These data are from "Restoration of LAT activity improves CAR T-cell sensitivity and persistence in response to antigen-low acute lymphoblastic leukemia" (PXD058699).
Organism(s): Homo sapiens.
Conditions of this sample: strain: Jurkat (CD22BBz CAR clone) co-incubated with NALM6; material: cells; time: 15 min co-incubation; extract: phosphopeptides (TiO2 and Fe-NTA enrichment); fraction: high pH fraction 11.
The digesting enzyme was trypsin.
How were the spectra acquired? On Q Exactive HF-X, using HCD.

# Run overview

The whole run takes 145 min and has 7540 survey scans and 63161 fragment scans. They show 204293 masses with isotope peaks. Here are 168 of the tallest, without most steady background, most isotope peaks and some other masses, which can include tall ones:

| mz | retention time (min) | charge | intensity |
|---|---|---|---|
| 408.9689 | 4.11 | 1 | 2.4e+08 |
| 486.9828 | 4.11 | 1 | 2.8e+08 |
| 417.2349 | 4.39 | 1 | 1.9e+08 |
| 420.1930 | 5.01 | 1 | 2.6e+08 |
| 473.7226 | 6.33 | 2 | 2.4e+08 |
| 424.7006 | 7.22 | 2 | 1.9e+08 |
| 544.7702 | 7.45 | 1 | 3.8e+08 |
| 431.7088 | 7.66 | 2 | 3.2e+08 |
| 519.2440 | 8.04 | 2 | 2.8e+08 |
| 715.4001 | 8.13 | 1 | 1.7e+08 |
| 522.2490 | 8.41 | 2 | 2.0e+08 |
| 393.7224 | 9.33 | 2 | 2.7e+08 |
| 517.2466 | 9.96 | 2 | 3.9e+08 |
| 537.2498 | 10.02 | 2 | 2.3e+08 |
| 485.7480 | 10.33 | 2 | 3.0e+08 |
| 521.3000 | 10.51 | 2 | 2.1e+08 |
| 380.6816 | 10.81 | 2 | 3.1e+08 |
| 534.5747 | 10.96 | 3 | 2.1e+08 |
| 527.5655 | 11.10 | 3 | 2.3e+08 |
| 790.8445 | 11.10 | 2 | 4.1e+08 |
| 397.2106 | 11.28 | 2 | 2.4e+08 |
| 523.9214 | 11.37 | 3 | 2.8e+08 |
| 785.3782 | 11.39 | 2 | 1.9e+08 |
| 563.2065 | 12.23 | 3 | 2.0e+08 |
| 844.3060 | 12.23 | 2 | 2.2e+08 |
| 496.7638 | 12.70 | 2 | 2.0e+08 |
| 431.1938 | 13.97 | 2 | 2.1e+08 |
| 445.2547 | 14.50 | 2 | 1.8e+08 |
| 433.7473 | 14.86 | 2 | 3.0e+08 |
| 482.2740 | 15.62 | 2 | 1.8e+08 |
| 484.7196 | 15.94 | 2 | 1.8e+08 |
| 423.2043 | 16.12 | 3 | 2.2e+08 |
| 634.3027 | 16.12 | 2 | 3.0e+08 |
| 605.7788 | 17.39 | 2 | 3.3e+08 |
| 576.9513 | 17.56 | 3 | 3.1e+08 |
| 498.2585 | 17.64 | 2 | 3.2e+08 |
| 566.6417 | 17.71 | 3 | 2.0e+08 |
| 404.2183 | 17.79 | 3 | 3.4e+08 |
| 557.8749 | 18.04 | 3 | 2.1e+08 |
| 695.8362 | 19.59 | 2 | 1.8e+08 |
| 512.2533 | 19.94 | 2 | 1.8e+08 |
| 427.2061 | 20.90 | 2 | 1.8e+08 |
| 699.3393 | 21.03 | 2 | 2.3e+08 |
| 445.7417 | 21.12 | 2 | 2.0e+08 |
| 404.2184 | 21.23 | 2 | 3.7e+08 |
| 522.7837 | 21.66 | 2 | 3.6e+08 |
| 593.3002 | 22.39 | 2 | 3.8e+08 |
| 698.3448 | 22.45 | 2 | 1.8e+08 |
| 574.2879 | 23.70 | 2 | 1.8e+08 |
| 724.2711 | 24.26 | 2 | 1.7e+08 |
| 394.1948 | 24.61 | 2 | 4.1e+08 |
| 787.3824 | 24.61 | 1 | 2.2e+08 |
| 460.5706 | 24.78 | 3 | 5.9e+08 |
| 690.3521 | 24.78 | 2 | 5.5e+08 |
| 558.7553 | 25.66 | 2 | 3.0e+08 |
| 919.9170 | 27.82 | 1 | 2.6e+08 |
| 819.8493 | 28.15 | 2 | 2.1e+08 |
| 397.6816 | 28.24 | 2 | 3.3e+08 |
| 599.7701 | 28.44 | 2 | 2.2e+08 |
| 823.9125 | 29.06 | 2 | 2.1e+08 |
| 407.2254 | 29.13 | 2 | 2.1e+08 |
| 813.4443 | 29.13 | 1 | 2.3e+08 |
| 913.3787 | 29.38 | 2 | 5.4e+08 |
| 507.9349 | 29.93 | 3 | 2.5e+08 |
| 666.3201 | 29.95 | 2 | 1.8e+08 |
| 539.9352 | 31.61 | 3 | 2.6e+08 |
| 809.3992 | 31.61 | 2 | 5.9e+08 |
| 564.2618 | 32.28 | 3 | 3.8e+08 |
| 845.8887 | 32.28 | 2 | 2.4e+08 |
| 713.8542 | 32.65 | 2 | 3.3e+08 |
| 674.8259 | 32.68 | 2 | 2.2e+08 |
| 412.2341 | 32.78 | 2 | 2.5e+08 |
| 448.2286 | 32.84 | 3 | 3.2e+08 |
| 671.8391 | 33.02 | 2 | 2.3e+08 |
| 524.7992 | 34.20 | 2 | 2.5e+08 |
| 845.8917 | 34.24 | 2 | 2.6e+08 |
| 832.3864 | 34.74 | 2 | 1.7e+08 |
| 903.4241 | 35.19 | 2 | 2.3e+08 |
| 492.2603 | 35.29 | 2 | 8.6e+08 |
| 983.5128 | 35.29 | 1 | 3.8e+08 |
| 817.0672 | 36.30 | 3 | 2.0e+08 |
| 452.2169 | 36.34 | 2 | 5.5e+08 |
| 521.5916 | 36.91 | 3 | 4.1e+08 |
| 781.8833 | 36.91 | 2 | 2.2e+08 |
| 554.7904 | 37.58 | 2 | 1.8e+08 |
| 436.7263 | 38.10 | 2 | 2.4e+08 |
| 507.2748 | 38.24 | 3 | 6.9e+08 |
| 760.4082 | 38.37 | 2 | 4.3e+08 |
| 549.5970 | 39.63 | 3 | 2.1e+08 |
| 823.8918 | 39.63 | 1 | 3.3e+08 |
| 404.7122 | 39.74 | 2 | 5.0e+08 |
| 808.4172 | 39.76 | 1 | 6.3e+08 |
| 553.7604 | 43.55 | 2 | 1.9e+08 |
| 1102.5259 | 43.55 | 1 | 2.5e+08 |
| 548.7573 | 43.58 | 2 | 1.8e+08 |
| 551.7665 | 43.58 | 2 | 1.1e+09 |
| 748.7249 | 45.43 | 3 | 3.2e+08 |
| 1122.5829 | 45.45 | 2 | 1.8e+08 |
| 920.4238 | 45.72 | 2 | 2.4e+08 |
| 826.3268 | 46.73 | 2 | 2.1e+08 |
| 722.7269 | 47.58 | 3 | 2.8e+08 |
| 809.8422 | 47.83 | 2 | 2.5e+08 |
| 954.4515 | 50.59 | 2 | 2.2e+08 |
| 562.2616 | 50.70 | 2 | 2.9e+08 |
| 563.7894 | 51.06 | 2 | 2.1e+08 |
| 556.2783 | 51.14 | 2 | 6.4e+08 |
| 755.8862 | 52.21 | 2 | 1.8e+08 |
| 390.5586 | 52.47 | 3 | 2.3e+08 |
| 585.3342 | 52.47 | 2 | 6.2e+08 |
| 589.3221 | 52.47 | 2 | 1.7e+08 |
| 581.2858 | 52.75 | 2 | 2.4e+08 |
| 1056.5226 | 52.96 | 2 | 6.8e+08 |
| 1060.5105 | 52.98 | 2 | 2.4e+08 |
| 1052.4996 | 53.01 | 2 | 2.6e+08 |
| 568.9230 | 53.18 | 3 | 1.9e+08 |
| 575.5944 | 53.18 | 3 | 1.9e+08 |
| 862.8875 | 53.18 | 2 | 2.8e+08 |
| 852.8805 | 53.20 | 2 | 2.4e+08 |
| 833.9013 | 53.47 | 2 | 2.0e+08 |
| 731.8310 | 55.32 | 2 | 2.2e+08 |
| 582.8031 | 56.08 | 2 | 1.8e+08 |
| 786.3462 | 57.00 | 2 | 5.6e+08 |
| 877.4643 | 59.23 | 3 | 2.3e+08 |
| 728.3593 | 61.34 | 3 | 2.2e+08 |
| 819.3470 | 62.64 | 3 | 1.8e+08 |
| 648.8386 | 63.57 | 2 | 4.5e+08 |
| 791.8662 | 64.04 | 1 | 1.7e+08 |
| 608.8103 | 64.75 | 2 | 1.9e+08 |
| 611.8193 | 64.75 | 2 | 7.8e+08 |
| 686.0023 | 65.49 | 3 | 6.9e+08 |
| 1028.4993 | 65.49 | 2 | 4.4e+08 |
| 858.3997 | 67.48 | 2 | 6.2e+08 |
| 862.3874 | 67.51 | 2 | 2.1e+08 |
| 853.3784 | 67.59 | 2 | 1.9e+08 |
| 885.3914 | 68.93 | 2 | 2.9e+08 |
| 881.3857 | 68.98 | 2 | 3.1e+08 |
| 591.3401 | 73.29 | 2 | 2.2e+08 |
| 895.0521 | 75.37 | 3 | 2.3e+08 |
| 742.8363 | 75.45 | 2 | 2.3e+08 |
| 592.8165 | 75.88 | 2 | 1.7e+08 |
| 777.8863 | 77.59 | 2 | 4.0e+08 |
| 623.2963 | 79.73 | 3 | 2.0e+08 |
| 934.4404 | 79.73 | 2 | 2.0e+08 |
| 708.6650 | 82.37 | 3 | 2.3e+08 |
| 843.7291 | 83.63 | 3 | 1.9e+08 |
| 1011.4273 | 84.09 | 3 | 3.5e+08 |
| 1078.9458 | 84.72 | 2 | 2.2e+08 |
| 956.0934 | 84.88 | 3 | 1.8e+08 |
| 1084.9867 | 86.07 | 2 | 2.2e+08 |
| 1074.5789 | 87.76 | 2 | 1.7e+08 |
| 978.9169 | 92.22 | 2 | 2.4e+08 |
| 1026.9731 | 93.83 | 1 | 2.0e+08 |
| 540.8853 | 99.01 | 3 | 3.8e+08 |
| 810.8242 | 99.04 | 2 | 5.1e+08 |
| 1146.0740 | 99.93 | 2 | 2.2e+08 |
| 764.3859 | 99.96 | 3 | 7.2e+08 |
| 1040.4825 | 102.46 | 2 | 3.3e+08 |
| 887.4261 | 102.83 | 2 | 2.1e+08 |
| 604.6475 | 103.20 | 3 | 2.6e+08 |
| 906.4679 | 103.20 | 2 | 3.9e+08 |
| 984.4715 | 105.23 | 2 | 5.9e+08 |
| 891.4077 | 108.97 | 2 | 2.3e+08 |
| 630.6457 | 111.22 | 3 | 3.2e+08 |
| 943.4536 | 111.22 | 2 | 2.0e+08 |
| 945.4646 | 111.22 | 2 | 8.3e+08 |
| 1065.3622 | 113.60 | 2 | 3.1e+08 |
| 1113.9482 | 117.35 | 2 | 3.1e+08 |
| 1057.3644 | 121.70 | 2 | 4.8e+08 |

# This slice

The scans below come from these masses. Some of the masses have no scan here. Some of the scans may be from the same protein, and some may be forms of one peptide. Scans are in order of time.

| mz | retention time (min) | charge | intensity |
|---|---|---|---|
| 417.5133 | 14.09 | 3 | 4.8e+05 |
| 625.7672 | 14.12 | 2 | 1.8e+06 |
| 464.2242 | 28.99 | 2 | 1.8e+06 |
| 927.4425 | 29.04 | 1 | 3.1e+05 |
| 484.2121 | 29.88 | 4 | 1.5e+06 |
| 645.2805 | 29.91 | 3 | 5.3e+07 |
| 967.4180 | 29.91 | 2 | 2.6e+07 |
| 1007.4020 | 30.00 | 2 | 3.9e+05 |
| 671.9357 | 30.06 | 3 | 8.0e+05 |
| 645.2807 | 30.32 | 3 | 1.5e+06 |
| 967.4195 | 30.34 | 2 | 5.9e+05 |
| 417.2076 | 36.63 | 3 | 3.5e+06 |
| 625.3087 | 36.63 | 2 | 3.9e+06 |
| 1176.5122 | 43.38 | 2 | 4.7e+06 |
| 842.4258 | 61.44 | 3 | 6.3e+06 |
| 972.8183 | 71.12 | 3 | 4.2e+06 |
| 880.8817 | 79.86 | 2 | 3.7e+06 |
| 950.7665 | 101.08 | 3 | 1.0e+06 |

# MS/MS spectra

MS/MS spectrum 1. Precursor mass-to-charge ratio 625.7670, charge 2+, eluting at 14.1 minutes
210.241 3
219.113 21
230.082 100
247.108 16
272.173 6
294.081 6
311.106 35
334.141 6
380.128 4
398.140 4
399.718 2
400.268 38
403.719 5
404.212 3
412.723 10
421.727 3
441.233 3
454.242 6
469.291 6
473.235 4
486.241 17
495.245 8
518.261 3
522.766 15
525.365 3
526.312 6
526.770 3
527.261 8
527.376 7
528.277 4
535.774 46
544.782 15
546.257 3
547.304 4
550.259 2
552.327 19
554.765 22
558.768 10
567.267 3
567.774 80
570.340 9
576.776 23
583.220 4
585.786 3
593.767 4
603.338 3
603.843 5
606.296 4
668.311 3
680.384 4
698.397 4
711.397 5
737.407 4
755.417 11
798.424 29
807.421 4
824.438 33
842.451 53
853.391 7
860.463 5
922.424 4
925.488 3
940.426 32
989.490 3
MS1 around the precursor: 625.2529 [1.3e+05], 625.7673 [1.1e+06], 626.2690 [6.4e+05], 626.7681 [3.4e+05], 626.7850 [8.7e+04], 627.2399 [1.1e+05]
Ranking:
1. YM(+15.99)SGQTS(+79.97)PRK	99%
Explained peaks:
y3+: 400.268
y4+: 567.267
y5+: 668.311
y7+: 853.391
y8+: 940.426
b2+: 311.106
b3+: 398.140
b5+: 583.220
y4-H3PO4+: 469.291
y5-H3PO4+: 570.340
y6-H3PO4+: 698.397
y7-H3PO4+: 755.417
y8-H3PO4+: 842.451
y8-H2O+: 922.424
y8-H3PO4++: 421.727
y9-H3PO4+: 989.490
y9-H3PO4++: 495.245
b2-CH4SO+: 247.108
b3-CH4SO+: 334.141
b3-H2O+: 380.128
p-H3PO4++: 576.776
p-CH4SO++: 593.767

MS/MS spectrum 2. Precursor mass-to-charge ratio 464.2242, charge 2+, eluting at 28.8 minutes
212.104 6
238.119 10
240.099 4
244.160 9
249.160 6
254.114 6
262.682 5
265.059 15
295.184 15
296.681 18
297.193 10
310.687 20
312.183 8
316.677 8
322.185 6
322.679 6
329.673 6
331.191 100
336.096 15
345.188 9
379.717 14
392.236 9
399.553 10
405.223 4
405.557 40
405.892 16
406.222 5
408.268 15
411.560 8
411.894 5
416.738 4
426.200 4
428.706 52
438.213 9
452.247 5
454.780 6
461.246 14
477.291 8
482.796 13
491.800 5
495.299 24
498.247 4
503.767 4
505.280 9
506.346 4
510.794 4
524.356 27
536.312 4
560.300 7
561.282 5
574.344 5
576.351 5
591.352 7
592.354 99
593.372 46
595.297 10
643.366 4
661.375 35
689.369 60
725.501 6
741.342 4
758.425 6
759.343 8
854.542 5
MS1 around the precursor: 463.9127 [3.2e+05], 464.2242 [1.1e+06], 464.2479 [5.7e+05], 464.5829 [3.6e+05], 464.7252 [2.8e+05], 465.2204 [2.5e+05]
Ranking:
1. APS(+79.97)PSINR(+6.02)	99%
Explained peaks:
y2+: 295.184
y3+: 408.268
y4+: 495.299
y5+: 592.354
y5++: 296.681
y6+: 759.343
y7++: 428.706
b3+: 336.096
y4-H2O+: 477.291
y5-H2O+: 574.344
y6-H3PO4+: 661.375
y6-H2O+: 741.342
y6-H3PO4++: 331.191
y7-H3PO4+: 758.425
y7-H3PO4++: 379.717
b3-H3PO4+: 238.119
internal-PS(+79.97): 265.059

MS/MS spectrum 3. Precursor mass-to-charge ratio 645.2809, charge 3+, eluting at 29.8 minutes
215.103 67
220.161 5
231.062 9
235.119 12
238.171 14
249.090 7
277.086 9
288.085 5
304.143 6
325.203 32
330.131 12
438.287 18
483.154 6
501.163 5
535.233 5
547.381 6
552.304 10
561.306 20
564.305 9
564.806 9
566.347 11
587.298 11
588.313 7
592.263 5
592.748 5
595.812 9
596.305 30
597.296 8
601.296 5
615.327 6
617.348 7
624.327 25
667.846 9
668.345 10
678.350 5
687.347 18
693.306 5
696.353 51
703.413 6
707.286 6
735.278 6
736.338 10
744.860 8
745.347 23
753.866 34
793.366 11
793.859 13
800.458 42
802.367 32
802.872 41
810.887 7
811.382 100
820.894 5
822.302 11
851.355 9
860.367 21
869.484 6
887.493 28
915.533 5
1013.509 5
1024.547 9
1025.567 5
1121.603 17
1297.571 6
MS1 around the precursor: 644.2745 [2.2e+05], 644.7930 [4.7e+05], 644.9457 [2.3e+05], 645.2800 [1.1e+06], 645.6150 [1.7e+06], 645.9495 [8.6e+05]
Ranking:
1. DVDDGSGS(+79.97)PHSPHQLSSK(+4.03)	98%
Explained peaks:
y2+: 238.171
y3+: 325.203
y4+: 438.287
y5+: 566.347
y6+: 703.413
y7+: 800.458
y8+: 887.493
y9+: 1024.547
y10+: 1121.603
y10++: 561.306
y14++: 745.347
y16++: 860.367
b2+: 215.103
b3+: 330.131
y2-H2O+: 220.161
y8-H2O+: 869.484
y10-H2O++: 552.304
y11-H3PO4++: 595.812
y12-H3PO4++: 624.327
y13-H3PO4++: 667.846
y14-H3PO4++: 696.353
y14-H2O++: 736.338
y15-H3PO4++: 753.866
y15-H2O++: 793.859
y16-H3PO4++: 811.382
y16-H2O++: 851.355
internal-DD: 231.062
internal-PH: 235.119
internal-DDG: 288.085
y13-H3PO4++ isotope: 668.345

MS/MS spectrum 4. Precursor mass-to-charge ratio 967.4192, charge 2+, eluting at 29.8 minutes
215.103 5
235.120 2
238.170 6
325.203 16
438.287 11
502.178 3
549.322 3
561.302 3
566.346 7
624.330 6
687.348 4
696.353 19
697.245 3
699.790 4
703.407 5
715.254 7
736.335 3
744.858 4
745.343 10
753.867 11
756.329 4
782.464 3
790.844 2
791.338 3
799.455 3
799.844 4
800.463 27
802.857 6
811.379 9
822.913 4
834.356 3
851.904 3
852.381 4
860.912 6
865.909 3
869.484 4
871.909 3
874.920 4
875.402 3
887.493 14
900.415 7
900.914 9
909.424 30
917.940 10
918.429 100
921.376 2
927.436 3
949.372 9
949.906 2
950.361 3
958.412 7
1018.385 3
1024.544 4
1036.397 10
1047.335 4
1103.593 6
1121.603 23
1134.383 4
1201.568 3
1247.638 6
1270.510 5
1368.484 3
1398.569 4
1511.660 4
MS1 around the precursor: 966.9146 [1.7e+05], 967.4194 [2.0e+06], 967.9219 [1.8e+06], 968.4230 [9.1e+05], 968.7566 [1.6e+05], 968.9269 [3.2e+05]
Same neutral mass as scan 3, in a different charge state and at about the same time. The peaks in common include that scan's y5+, y6+, y7+, y8+, y9+, y10+, y10++ and y14++.
Ranking:
1. DVDDGSGS(+79.97)PHSPHQLSSK(+4.03)	95%
Explained peaks:
y2+: 238.170
y3+: 325.203
y4+: 438.287
y5+: 566.346
y6+: 703.407
y7+: 800.463
y8+: 887.493
y9+: 1024.544
y10+: 1121.603
y10++: 561.302
y14++: 745.343
y15++: 802.857
b2+: 215.103
b5+: 502.178
b10+: 1047.335
b11+: 1134.383
b13+: 1368.484
y5-NH3+: 549.322
y8-H2O+: 869.484
y10-H2O+: 1103.593
y12-H3PO4+: 1247.638
y12-H3PO4++: 624.330
y14-H3PO4++: 696.353
y14-H2O++: 736.335
y15-H3PO4++: 753.867
y16-H3PO4++: 811.379
y17-H3PO4++: 860.912
y17-H2O++: 900.914
b8-H3PO4+: 715.254
b10-H3PO4+: 949.372
b11-H3PO4+: 1036.397
b13-H3PO4+: 1270.510
b14-H3PO4+: 1398.569
b14-H3PO4++: 699.790
b15-H3PO4+: 1511.660
b15-H3PO4++: 756.329
b16-H3PO4++: 799.844
p-H3PO4++: 918.429
p-H2O++: 958.412
internal-PH: 235.120

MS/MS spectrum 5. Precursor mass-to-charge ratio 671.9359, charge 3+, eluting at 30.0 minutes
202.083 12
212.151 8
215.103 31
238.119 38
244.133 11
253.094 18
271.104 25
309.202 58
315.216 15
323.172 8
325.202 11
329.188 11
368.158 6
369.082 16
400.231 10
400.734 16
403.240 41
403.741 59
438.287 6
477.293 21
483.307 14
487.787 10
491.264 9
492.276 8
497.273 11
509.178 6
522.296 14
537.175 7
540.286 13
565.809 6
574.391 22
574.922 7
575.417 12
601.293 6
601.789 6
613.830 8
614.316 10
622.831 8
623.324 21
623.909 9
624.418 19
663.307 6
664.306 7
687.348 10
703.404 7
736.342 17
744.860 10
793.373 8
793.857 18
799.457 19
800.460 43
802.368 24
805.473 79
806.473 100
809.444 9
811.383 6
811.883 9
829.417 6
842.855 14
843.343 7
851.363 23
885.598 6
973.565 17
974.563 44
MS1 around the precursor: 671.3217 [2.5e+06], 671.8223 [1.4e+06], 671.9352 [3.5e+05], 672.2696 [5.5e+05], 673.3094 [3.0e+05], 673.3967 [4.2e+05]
Against scan 4, the neutral mass is about 79.96 Da heavier. The peaks in common include that scan's b2+, y3+, y4+, y6+ and y7+. Shifted by that mass, divided by the ion's charge: that scan's y10++ to 601.293.
Ranking:
1. DVDDGSGS(+79.97)PHS(+79.97)PHQLSSK(+4.03)	90%
Explained peaks:
y3+: 325.202
y4+: 438.287
y6+: 703.404
y7+: 800.460
y7++: 400.734
y10++: 601.293
b2+: 215.103
y12-H3PO4++: 664.306
y14-H3PO4++: 736.342
y15-H3PO4++: 793.857
y16-H3PO4++: 851.363
y10++ isotope: 601.789

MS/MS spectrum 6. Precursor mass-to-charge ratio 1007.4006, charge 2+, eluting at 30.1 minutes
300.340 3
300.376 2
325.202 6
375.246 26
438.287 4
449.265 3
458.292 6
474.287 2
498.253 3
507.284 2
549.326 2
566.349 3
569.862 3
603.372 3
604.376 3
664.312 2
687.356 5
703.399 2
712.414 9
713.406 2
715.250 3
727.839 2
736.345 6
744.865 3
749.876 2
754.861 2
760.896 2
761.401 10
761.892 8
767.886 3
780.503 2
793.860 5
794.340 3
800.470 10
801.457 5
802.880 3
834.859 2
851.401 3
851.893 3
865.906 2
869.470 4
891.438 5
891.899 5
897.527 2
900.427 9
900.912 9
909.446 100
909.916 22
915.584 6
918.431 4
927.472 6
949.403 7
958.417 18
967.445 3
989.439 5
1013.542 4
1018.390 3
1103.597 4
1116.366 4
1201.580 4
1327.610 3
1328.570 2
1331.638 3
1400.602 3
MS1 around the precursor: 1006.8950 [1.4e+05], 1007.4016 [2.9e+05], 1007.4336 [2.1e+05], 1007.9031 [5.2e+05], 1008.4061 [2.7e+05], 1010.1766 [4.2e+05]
Same neutral mass as scan 5, at another charge and at about the same time. Shared peaks include that scan's y3+, y4+, y6+ and y7+.
Ranking:
1. DVDDGSGS(+79.97)PHS(+79.97)PHQLSSK(+4.03)	95%
Explained peaks:
y3+: 325.202
y4+: 438.287
y5+: 566.349
y6+: 703.399
y7+: 800.470
y8+: 967.445
y10+: 1201.580
y5-NH3+: 549.326
y8-H3PO4+: 869.470
y10-H3PO4+: 1103.597
y12-H3PO4+: 1327.610
y12-H3PO4++: 664.312
y14-H3PO4++: 736.345
y15-H3PO4++: 793.860
y17-H3PO4++: 900.912
b8-H3PO4+: 715.250
b11-H3PO4+: 1116.366
p-H3PO4++: 958.417

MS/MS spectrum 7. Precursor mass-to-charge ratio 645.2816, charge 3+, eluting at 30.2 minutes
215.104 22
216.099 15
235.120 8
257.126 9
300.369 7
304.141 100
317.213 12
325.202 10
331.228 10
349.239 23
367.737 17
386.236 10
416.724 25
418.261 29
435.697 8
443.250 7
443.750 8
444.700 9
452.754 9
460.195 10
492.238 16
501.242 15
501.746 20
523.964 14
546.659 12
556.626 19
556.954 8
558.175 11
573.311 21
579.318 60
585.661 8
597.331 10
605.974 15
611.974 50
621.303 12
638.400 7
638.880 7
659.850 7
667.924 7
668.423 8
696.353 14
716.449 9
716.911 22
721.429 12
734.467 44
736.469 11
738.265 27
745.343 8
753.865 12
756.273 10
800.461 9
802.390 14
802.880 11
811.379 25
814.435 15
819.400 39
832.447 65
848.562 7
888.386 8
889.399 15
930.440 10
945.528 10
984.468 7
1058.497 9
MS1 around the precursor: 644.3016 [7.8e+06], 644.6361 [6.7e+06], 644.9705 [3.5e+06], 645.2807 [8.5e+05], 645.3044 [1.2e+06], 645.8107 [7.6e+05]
Ranking:
1. DVDDGSGSPHS(+79.97)PHQLSSK(+4.03)	45%
2. DVDDGSGS(+79.97)PHSPHQLSSK(+4.03)	25%
The peaks do not settle the modification site.
Explained peaks (top candidate):
y3+: 325.202
y7+: 800.461
y14++: 745.343
b2+: 215.104
y14-H3PO4++: 696.353
y15-H3PO4++: 753.865
y16-H3PO4++: 811.379

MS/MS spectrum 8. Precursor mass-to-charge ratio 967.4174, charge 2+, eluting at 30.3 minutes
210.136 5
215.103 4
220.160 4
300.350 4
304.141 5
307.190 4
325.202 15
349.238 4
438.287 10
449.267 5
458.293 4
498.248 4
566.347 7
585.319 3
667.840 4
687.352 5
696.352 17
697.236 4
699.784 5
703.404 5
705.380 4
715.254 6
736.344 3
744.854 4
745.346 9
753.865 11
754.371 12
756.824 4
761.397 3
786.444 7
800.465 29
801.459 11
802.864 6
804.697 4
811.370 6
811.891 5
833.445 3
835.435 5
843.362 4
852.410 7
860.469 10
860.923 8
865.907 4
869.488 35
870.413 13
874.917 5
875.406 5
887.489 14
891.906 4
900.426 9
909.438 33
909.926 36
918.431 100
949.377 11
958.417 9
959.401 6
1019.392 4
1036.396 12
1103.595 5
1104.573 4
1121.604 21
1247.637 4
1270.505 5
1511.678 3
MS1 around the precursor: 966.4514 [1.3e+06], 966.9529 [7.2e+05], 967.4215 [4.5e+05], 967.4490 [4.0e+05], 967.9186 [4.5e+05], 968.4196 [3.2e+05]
Same neutral mass as scan 3, at another charge. Shared peaks include scan 3's y3+, y4+, y5+, y6+, y7+, y8+, y10+ and y14++.
Ranking:
1. DVDDGSGS(+79.97)PHSPHQLSSK(+4.03)	75%
2. DVDDGS(+79.97)GSPHSPHQLSSK(+4.03)	25%
The peaks do not settle the modification site.
Explained peaks (top candidate):
y3+: 325.202
y4+: 438.287
y5+: 566.347
y6+: 703.404
y7+: 800.465
y8+: 887.489
y10+: 1121.604
y14++: 745.346
y15++: 802.864
b2+: 215.103
y2-H2O+: 220.160
y3-H2O+: 307.190
y8-H2O+: 869.488
y10-H2O+: 1103.595
y10-NH3+: 1104.573
y12-H3PO4+: 1247.637
y13-H3PO4++: 667.840
y14-H3PO4++: 696.352
y14-H2O++: 736.344
y15-H3PO4++: 753.865
y17-H3PO4++: 860.923
b8-H3PO4+: 715.254
b10-H3PO4+: 949.377
b11-H3PO4+: 1036.396
b13-H3PO4+: 1270.505
b14-H3PO4++: 699.784
b17-H3PO4++: 843.362
p-H3PO4++: 918.431
p-H2O++: 958.417
y15-H3PO4++ isotope: 754.371

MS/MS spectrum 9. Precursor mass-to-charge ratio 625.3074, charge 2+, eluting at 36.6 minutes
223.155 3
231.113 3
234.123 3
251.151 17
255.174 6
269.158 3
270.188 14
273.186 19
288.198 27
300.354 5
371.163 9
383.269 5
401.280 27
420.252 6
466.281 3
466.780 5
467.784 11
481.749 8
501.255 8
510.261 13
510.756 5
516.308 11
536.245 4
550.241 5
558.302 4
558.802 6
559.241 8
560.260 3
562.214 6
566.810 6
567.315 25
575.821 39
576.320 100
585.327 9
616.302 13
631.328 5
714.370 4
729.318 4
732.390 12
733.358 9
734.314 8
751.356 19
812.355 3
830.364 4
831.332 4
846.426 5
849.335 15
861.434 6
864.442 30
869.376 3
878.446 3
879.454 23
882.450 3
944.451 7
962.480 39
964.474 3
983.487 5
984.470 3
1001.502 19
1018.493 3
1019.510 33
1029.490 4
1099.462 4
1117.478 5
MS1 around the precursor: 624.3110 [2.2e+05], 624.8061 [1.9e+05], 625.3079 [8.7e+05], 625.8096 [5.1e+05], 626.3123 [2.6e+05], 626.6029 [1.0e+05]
Ranking:
1. K(+4.03)GT(+79.97)FTDDLHK(+4.03)	99%
Explained peaks:
y2+: 288.198
y3+: 401.280
y4+: 516.308
y5+: 631.328
y6+: 732.390
y7+: 879.454
y9+: 1117.478
y9++: 559.241
b3+: 371.163
b6+: 734.314
b7+: 849.335
b9+: 1099.462
b9++: 550.241
y2-H2O+: 270.188
y3-H2O+: 383.269
y6-H2O+: 714.370
y7-H2O+: 861.434
y8-H3PO4+: 962.480
y8-H3PO4++: 481.749
y9-H3PO4+: 1019.510
y9-H3PO4++: 510.261
b3-H3PO4+: 273.186
b4-H3PO4+: 420.252
b7-H3PO4+: 751.356
b7-H2O+: 831.332
b8-H3PO4+: 864.442
b9-H3PO4+: 1001.502
b9-H3PO4++: 501.255
p-H3PO4++: 576.320
p-H2O++: 616.302
internal-LH-CO: 223.155
internal-LH: 251.151

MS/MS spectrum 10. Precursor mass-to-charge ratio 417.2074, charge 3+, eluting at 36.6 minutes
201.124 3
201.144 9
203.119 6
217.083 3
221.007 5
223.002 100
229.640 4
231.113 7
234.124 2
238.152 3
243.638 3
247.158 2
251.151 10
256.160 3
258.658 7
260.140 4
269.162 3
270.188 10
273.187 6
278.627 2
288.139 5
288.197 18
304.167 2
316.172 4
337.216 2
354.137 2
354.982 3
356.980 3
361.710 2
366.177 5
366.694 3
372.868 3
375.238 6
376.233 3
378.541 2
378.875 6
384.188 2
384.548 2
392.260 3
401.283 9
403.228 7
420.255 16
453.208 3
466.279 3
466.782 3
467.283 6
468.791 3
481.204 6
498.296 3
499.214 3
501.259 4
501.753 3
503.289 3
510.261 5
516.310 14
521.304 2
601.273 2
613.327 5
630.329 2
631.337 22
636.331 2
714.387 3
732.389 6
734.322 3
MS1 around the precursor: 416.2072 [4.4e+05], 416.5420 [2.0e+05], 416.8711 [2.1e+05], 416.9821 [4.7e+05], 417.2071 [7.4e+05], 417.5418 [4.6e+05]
Same neutral mass as scan 9, at another charge and at about the same time. The peaks in common include that scan's y2+, y3+, y4+, y5+ and y6+.
Ranking:
1. K(+4.03)GT(+79.97)FTDDLHK(+4.03)	99%
Explained peaks:
y2+: 288.197
y3+: 401.283
y3++: 201.144
y4+: 516.310
y4++: 258.658
y5+: 631.337
y5++: 316.172
y6+: 732.389
y6++: 366.694
y2-H2O+: 270.188
y4-H2O+: 498.296
y5-H2O+: 613.327
y9-H3PO4++: 510.261
b3-H3PO4+: 273.187
b3-NH3+: 354.137
b4-H3PO4+: 420.255
b5-H3PO4+: 521.304
b5-H2O+: 601.273
b6-H3PO4+: 636.331
b9-H3PO4++: 501.259
p-H3PO4+++: 384.548
internal-DLH: 366.177
internal-DDLH: 481.204

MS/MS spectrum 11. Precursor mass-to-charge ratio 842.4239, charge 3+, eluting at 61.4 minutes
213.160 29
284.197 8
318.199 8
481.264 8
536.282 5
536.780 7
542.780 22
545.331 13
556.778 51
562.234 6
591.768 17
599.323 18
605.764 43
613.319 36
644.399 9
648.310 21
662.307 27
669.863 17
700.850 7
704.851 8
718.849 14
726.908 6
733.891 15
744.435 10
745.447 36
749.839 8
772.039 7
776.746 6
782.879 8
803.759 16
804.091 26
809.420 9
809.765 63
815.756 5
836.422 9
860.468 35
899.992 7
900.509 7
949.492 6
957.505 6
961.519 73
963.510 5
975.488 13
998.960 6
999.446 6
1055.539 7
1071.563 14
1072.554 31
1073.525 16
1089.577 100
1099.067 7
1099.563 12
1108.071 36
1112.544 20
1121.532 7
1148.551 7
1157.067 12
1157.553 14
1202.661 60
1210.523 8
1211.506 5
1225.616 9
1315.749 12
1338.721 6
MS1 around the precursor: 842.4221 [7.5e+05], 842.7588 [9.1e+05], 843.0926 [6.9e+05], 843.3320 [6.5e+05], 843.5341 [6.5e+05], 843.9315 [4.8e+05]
Ranking: unidentified

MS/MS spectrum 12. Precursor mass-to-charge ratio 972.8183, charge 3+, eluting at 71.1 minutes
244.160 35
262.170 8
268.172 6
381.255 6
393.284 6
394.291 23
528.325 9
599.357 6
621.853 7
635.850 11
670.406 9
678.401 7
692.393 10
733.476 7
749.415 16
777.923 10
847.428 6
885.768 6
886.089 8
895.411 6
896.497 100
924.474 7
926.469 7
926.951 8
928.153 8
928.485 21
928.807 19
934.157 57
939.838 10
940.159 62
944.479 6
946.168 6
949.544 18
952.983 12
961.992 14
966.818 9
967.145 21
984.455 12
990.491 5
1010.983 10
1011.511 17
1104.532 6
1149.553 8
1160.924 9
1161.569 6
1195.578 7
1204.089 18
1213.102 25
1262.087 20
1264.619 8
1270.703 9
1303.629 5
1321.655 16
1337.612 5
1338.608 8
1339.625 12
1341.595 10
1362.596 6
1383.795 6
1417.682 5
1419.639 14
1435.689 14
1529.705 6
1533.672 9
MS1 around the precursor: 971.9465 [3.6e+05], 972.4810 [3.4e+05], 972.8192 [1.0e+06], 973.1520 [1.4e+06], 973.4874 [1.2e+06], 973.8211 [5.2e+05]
Ranking:
1. K(+4.03)EK(+4.03)PELSEPSHLNGPSS(+79.97)DPEAAFLSR(+6.02)	55%
2. K(+4.03)EK(+4.03)PELSEPSHLNGPS(+79.97)SDPEAAFLSR(+6.02)	45%
The peaks do not settle the modification site.
Explained peaks (top candidate):
y2+: 268.172
y3+: 381.255
y4+: 528.325
y5+: 599.357
y6+: 670.406
y8+: 896.497
y9+: 1011.511
y12+: 1362.596
y13+: 1419.639
y14+: 1533.672
y18++: 984.455
y23++: 1262.087
y24+++: 885.768
b2+: 262.170
b3+: 394.291
b6+: 733.476
b8+: 949.544
b11+: 1270.703
b11++: 635.850
b12+: 1383.795
b12++: 692.393
b13++: 749.415
b14++: 777.923
b18++: 1010.983
y12-H3PO4+: 1264.619
y13-H3PO4+: 1321.655
y14-H3PO4+: 1435.689
y23-H3PO4++: 1213.102
b2-H2O+: 244.160
b18-H3PO4++: 961.992
p-H3PO4+++: 940.159
p-H2O+++: 966.818
p-NH3+++: 967.145

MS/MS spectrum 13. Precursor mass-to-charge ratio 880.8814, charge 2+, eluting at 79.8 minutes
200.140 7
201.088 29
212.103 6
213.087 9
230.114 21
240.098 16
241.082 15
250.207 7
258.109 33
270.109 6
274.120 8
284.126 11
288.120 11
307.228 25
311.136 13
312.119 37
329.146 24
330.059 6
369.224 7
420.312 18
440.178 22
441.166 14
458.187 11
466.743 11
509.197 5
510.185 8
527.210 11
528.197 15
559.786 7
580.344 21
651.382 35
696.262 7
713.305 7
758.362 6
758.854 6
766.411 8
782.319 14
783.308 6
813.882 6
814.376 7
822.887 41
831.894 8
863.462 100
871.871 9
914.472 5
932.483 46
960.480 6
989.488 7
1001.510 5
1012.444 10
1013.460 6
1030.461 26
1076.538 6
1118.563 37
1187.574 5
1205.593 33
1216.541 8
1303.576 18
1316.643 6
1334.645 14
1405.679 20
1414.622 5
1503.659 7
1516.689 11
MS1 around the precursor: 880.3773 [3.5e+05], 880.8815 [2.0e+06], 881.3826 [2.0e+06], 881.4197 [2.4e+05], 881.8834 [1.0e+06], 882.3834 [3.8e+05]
Ranking:
1. QEAESWS(+79.97)PDAC(+57.02)LGVK(+4.03)	99%
Explained peaks:
y2+: 250.207
y3+: 307.228
y4+: 420.312
y5+: 580.344
y6+: 651.382
y7+: 766.411
y8+: 863.462
y9+: 1030.461
y10+: 1216.541
y11+: 1303.576
y13+: 1503.659
b2+: 258.109
b3+: 329.146
b4+: 458.187
y9-H3PO4+: 932.483
y9-H2O+: 1012.444
y9-H3PO4++: 466.743
y10-H3PO4+: 1118.563
y10-H3PO4++: 559.786
y11-H3PO4+: 1205.593
y12-H3PO4+: 1334.645
y13-H3PO4+: 1405.679
b2-H2O+: 240.098
b2-NH3+: 241.082
b3-H2O+: 311.136
b3-NH3+: 312.119
b4-H2O+: 440.178
b4-NH3+: 441.166
b5-H2O+: 527.210
b5-NH3+: 528.197
a2+: 230.114
p-H3PO4++: 831.894
p-H2O++: 871.871
internal-EA: 201.088
internal-PD: 213.087
internal-AES-H2O: 270.109
internal-SW: 274.120
internal-PDA: 284.126
internal-AES: 288.120

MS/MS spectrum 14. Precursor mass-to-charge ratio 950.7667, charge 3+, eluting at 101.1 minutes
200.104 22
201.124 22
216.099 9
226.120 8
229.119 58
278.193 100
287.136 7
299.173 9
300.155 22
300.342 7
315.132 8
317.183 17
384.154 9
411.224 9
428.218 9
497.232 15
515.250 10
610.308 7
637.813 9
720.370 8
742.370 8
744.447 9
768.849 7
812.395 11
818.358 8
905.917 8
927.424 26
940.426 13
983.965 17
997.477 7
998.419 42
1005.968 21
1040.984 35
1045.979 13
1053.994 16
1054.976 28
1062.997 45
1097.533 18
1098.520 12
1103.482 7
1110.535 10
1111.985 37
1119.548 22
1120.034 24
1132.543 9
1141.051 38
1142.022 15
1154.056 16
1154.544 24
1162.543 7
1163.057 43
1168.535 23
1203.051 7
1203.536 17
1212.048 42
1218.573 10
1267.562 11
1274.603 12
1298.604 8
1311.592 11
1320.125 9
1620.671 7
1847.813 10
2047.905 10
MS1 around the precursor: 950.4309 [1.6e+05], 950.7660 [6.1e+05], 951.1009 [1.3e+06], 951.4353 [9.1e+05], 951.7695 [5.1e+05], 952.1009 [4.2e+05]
Ranking:
1. LDAQSLNLSQEDFDR(+6.02)YMSGQTS(+79.97)PR(+6.02)	80%
2. LDAQSLNLSQEDFDR(+6.02)YMS(+79.97)GQTSPR(+6.02)	10%
The peaks do not settle the modification site.
Explained peaks (top candidate):
y2+: 278.193
y7+: 818.358
y12++: 768.849
y16++: 998.419
y17++: 1054.976
y18++: 1111.985
y19++: 1168.535
y20++: 1212.048
y22++: 1311.592
b2+: 229.119
b3+: 300.155
b4+: 428.218
b5+: 515.250
b7+: 742.370
b21++: 1203.536
y7-H3PO4+: 720.370
y15-H3PO4++: 905.917
y17-H3PO4++: 1005.968
y18-H3PO4++: 1062.997
y18-NH3++: 1103.482
y19-H3PO4++: 1119.548
y20-H3PO4++: 1163.057
y20-H2O++: 1203.051
y21-NH3++: 1267.562
y23-H3PO4++: 1320.125
b5-H2O+: 497.232
b6-H2O+: 610.308
a2+: 201.124
internal-AQ: 200.104
internal-QS: 216.099
internal-AQS: 287.136
internal-DAQ: 315.132

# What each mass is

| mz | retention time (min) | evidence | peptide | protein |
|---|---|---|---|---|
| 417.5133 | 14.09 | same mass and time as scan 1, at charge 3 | YM(+15.99)SGQTS(+79.97)PRK | RABGEF1 |
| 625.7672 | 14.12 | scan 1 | YM(+15.99)SGQTS(+79.97)PRK | RABGEF1 |
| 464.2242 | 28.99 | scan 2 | APS(+79.97)PSINR(+6.02) | RABGEF1 |
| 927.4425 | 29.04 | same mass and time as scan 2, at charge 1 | APS(+79.97)PSINR(+6.02) | RABGEF1 |
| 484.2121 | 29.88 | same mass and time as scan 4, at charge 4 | DVDDGSGS(+79.97)PHSPHQLSSK(+4.03) | WNK1 |
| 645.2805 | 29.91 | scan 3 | DVDDGSGS(+79.97)PHSPHQLSSK(+4.03) | WNK1 |
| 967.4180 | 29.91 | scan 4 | DVDDGSGS(+79.97)PHSPHQLSSK(+4.03) | WNK1 |
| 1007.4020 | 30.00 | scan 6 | DVDDGSGS(+79.97)PHS(+79.97)PHQLSSK(+4.03) | WNK1 |
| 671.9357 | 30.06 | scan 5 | DVDDGSGS(+79.97)PHS(+79.97)PHQLSSK(+4.03) | WNK1 |
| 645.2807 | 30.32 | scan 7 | DVDDGSGSPHS(+79.97)PHQLSSK(+4.03) (only a guess) | WNK1, if the peptide is right |
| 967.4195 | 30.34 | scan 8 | DVDDGSGS(+79.97)PHSPHQLSSK(+4.03) (site uncertain) | WNK1 |
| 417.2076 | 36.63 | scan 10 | K(+4.03)GT(+79.97)FTDDLHK(+4.03) | WNK1 (or a close relative) |
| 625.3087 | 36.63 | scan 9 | K(+4.03)GT(+79.97)FTDDLHK(+4.03) | WNK1 (or a close relative) |
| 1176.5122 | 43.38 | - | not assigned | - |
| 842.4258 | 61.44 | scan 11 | not assigned | - |
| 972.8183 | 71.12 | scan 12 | K(+4.03)EK(+4.03)PELSEPSHLNGPSS(+79.97)DPEAAFLSR(+6.02) (site uncertain) | WNK1 |
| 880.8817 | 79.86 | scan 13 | QEAESWS(+79.97)PDAC(+57.02)LGVK(+4.03) | RABGEF1 |
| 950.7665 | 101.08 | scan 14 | LDAQSLNLSQEDFDR(+6.02)YMSGQTS(+79.97)PR(+6.02) (site uncertain) | RABGEF1 |

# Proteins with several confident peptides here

- Scans 1, 2, 13 and 14: 4 peptides of Rab5 GDP/GTP exchange factor (RABGEF1, Q9UJ41). These scans cover residues 122-129 and 369-408 of its 491 residues.
- Scans 3, 4, 5, 6, 8, 9, 10 and 12: 3 peptides of Serine/threonine-protein kinase WNK1 (WNK1, Q9H4A3). These scans cover residues 1996-2039 and 2243-2252 of its 2382 residues. 1 of the peptides could also come from a close relative. Scan 7 may belong here too.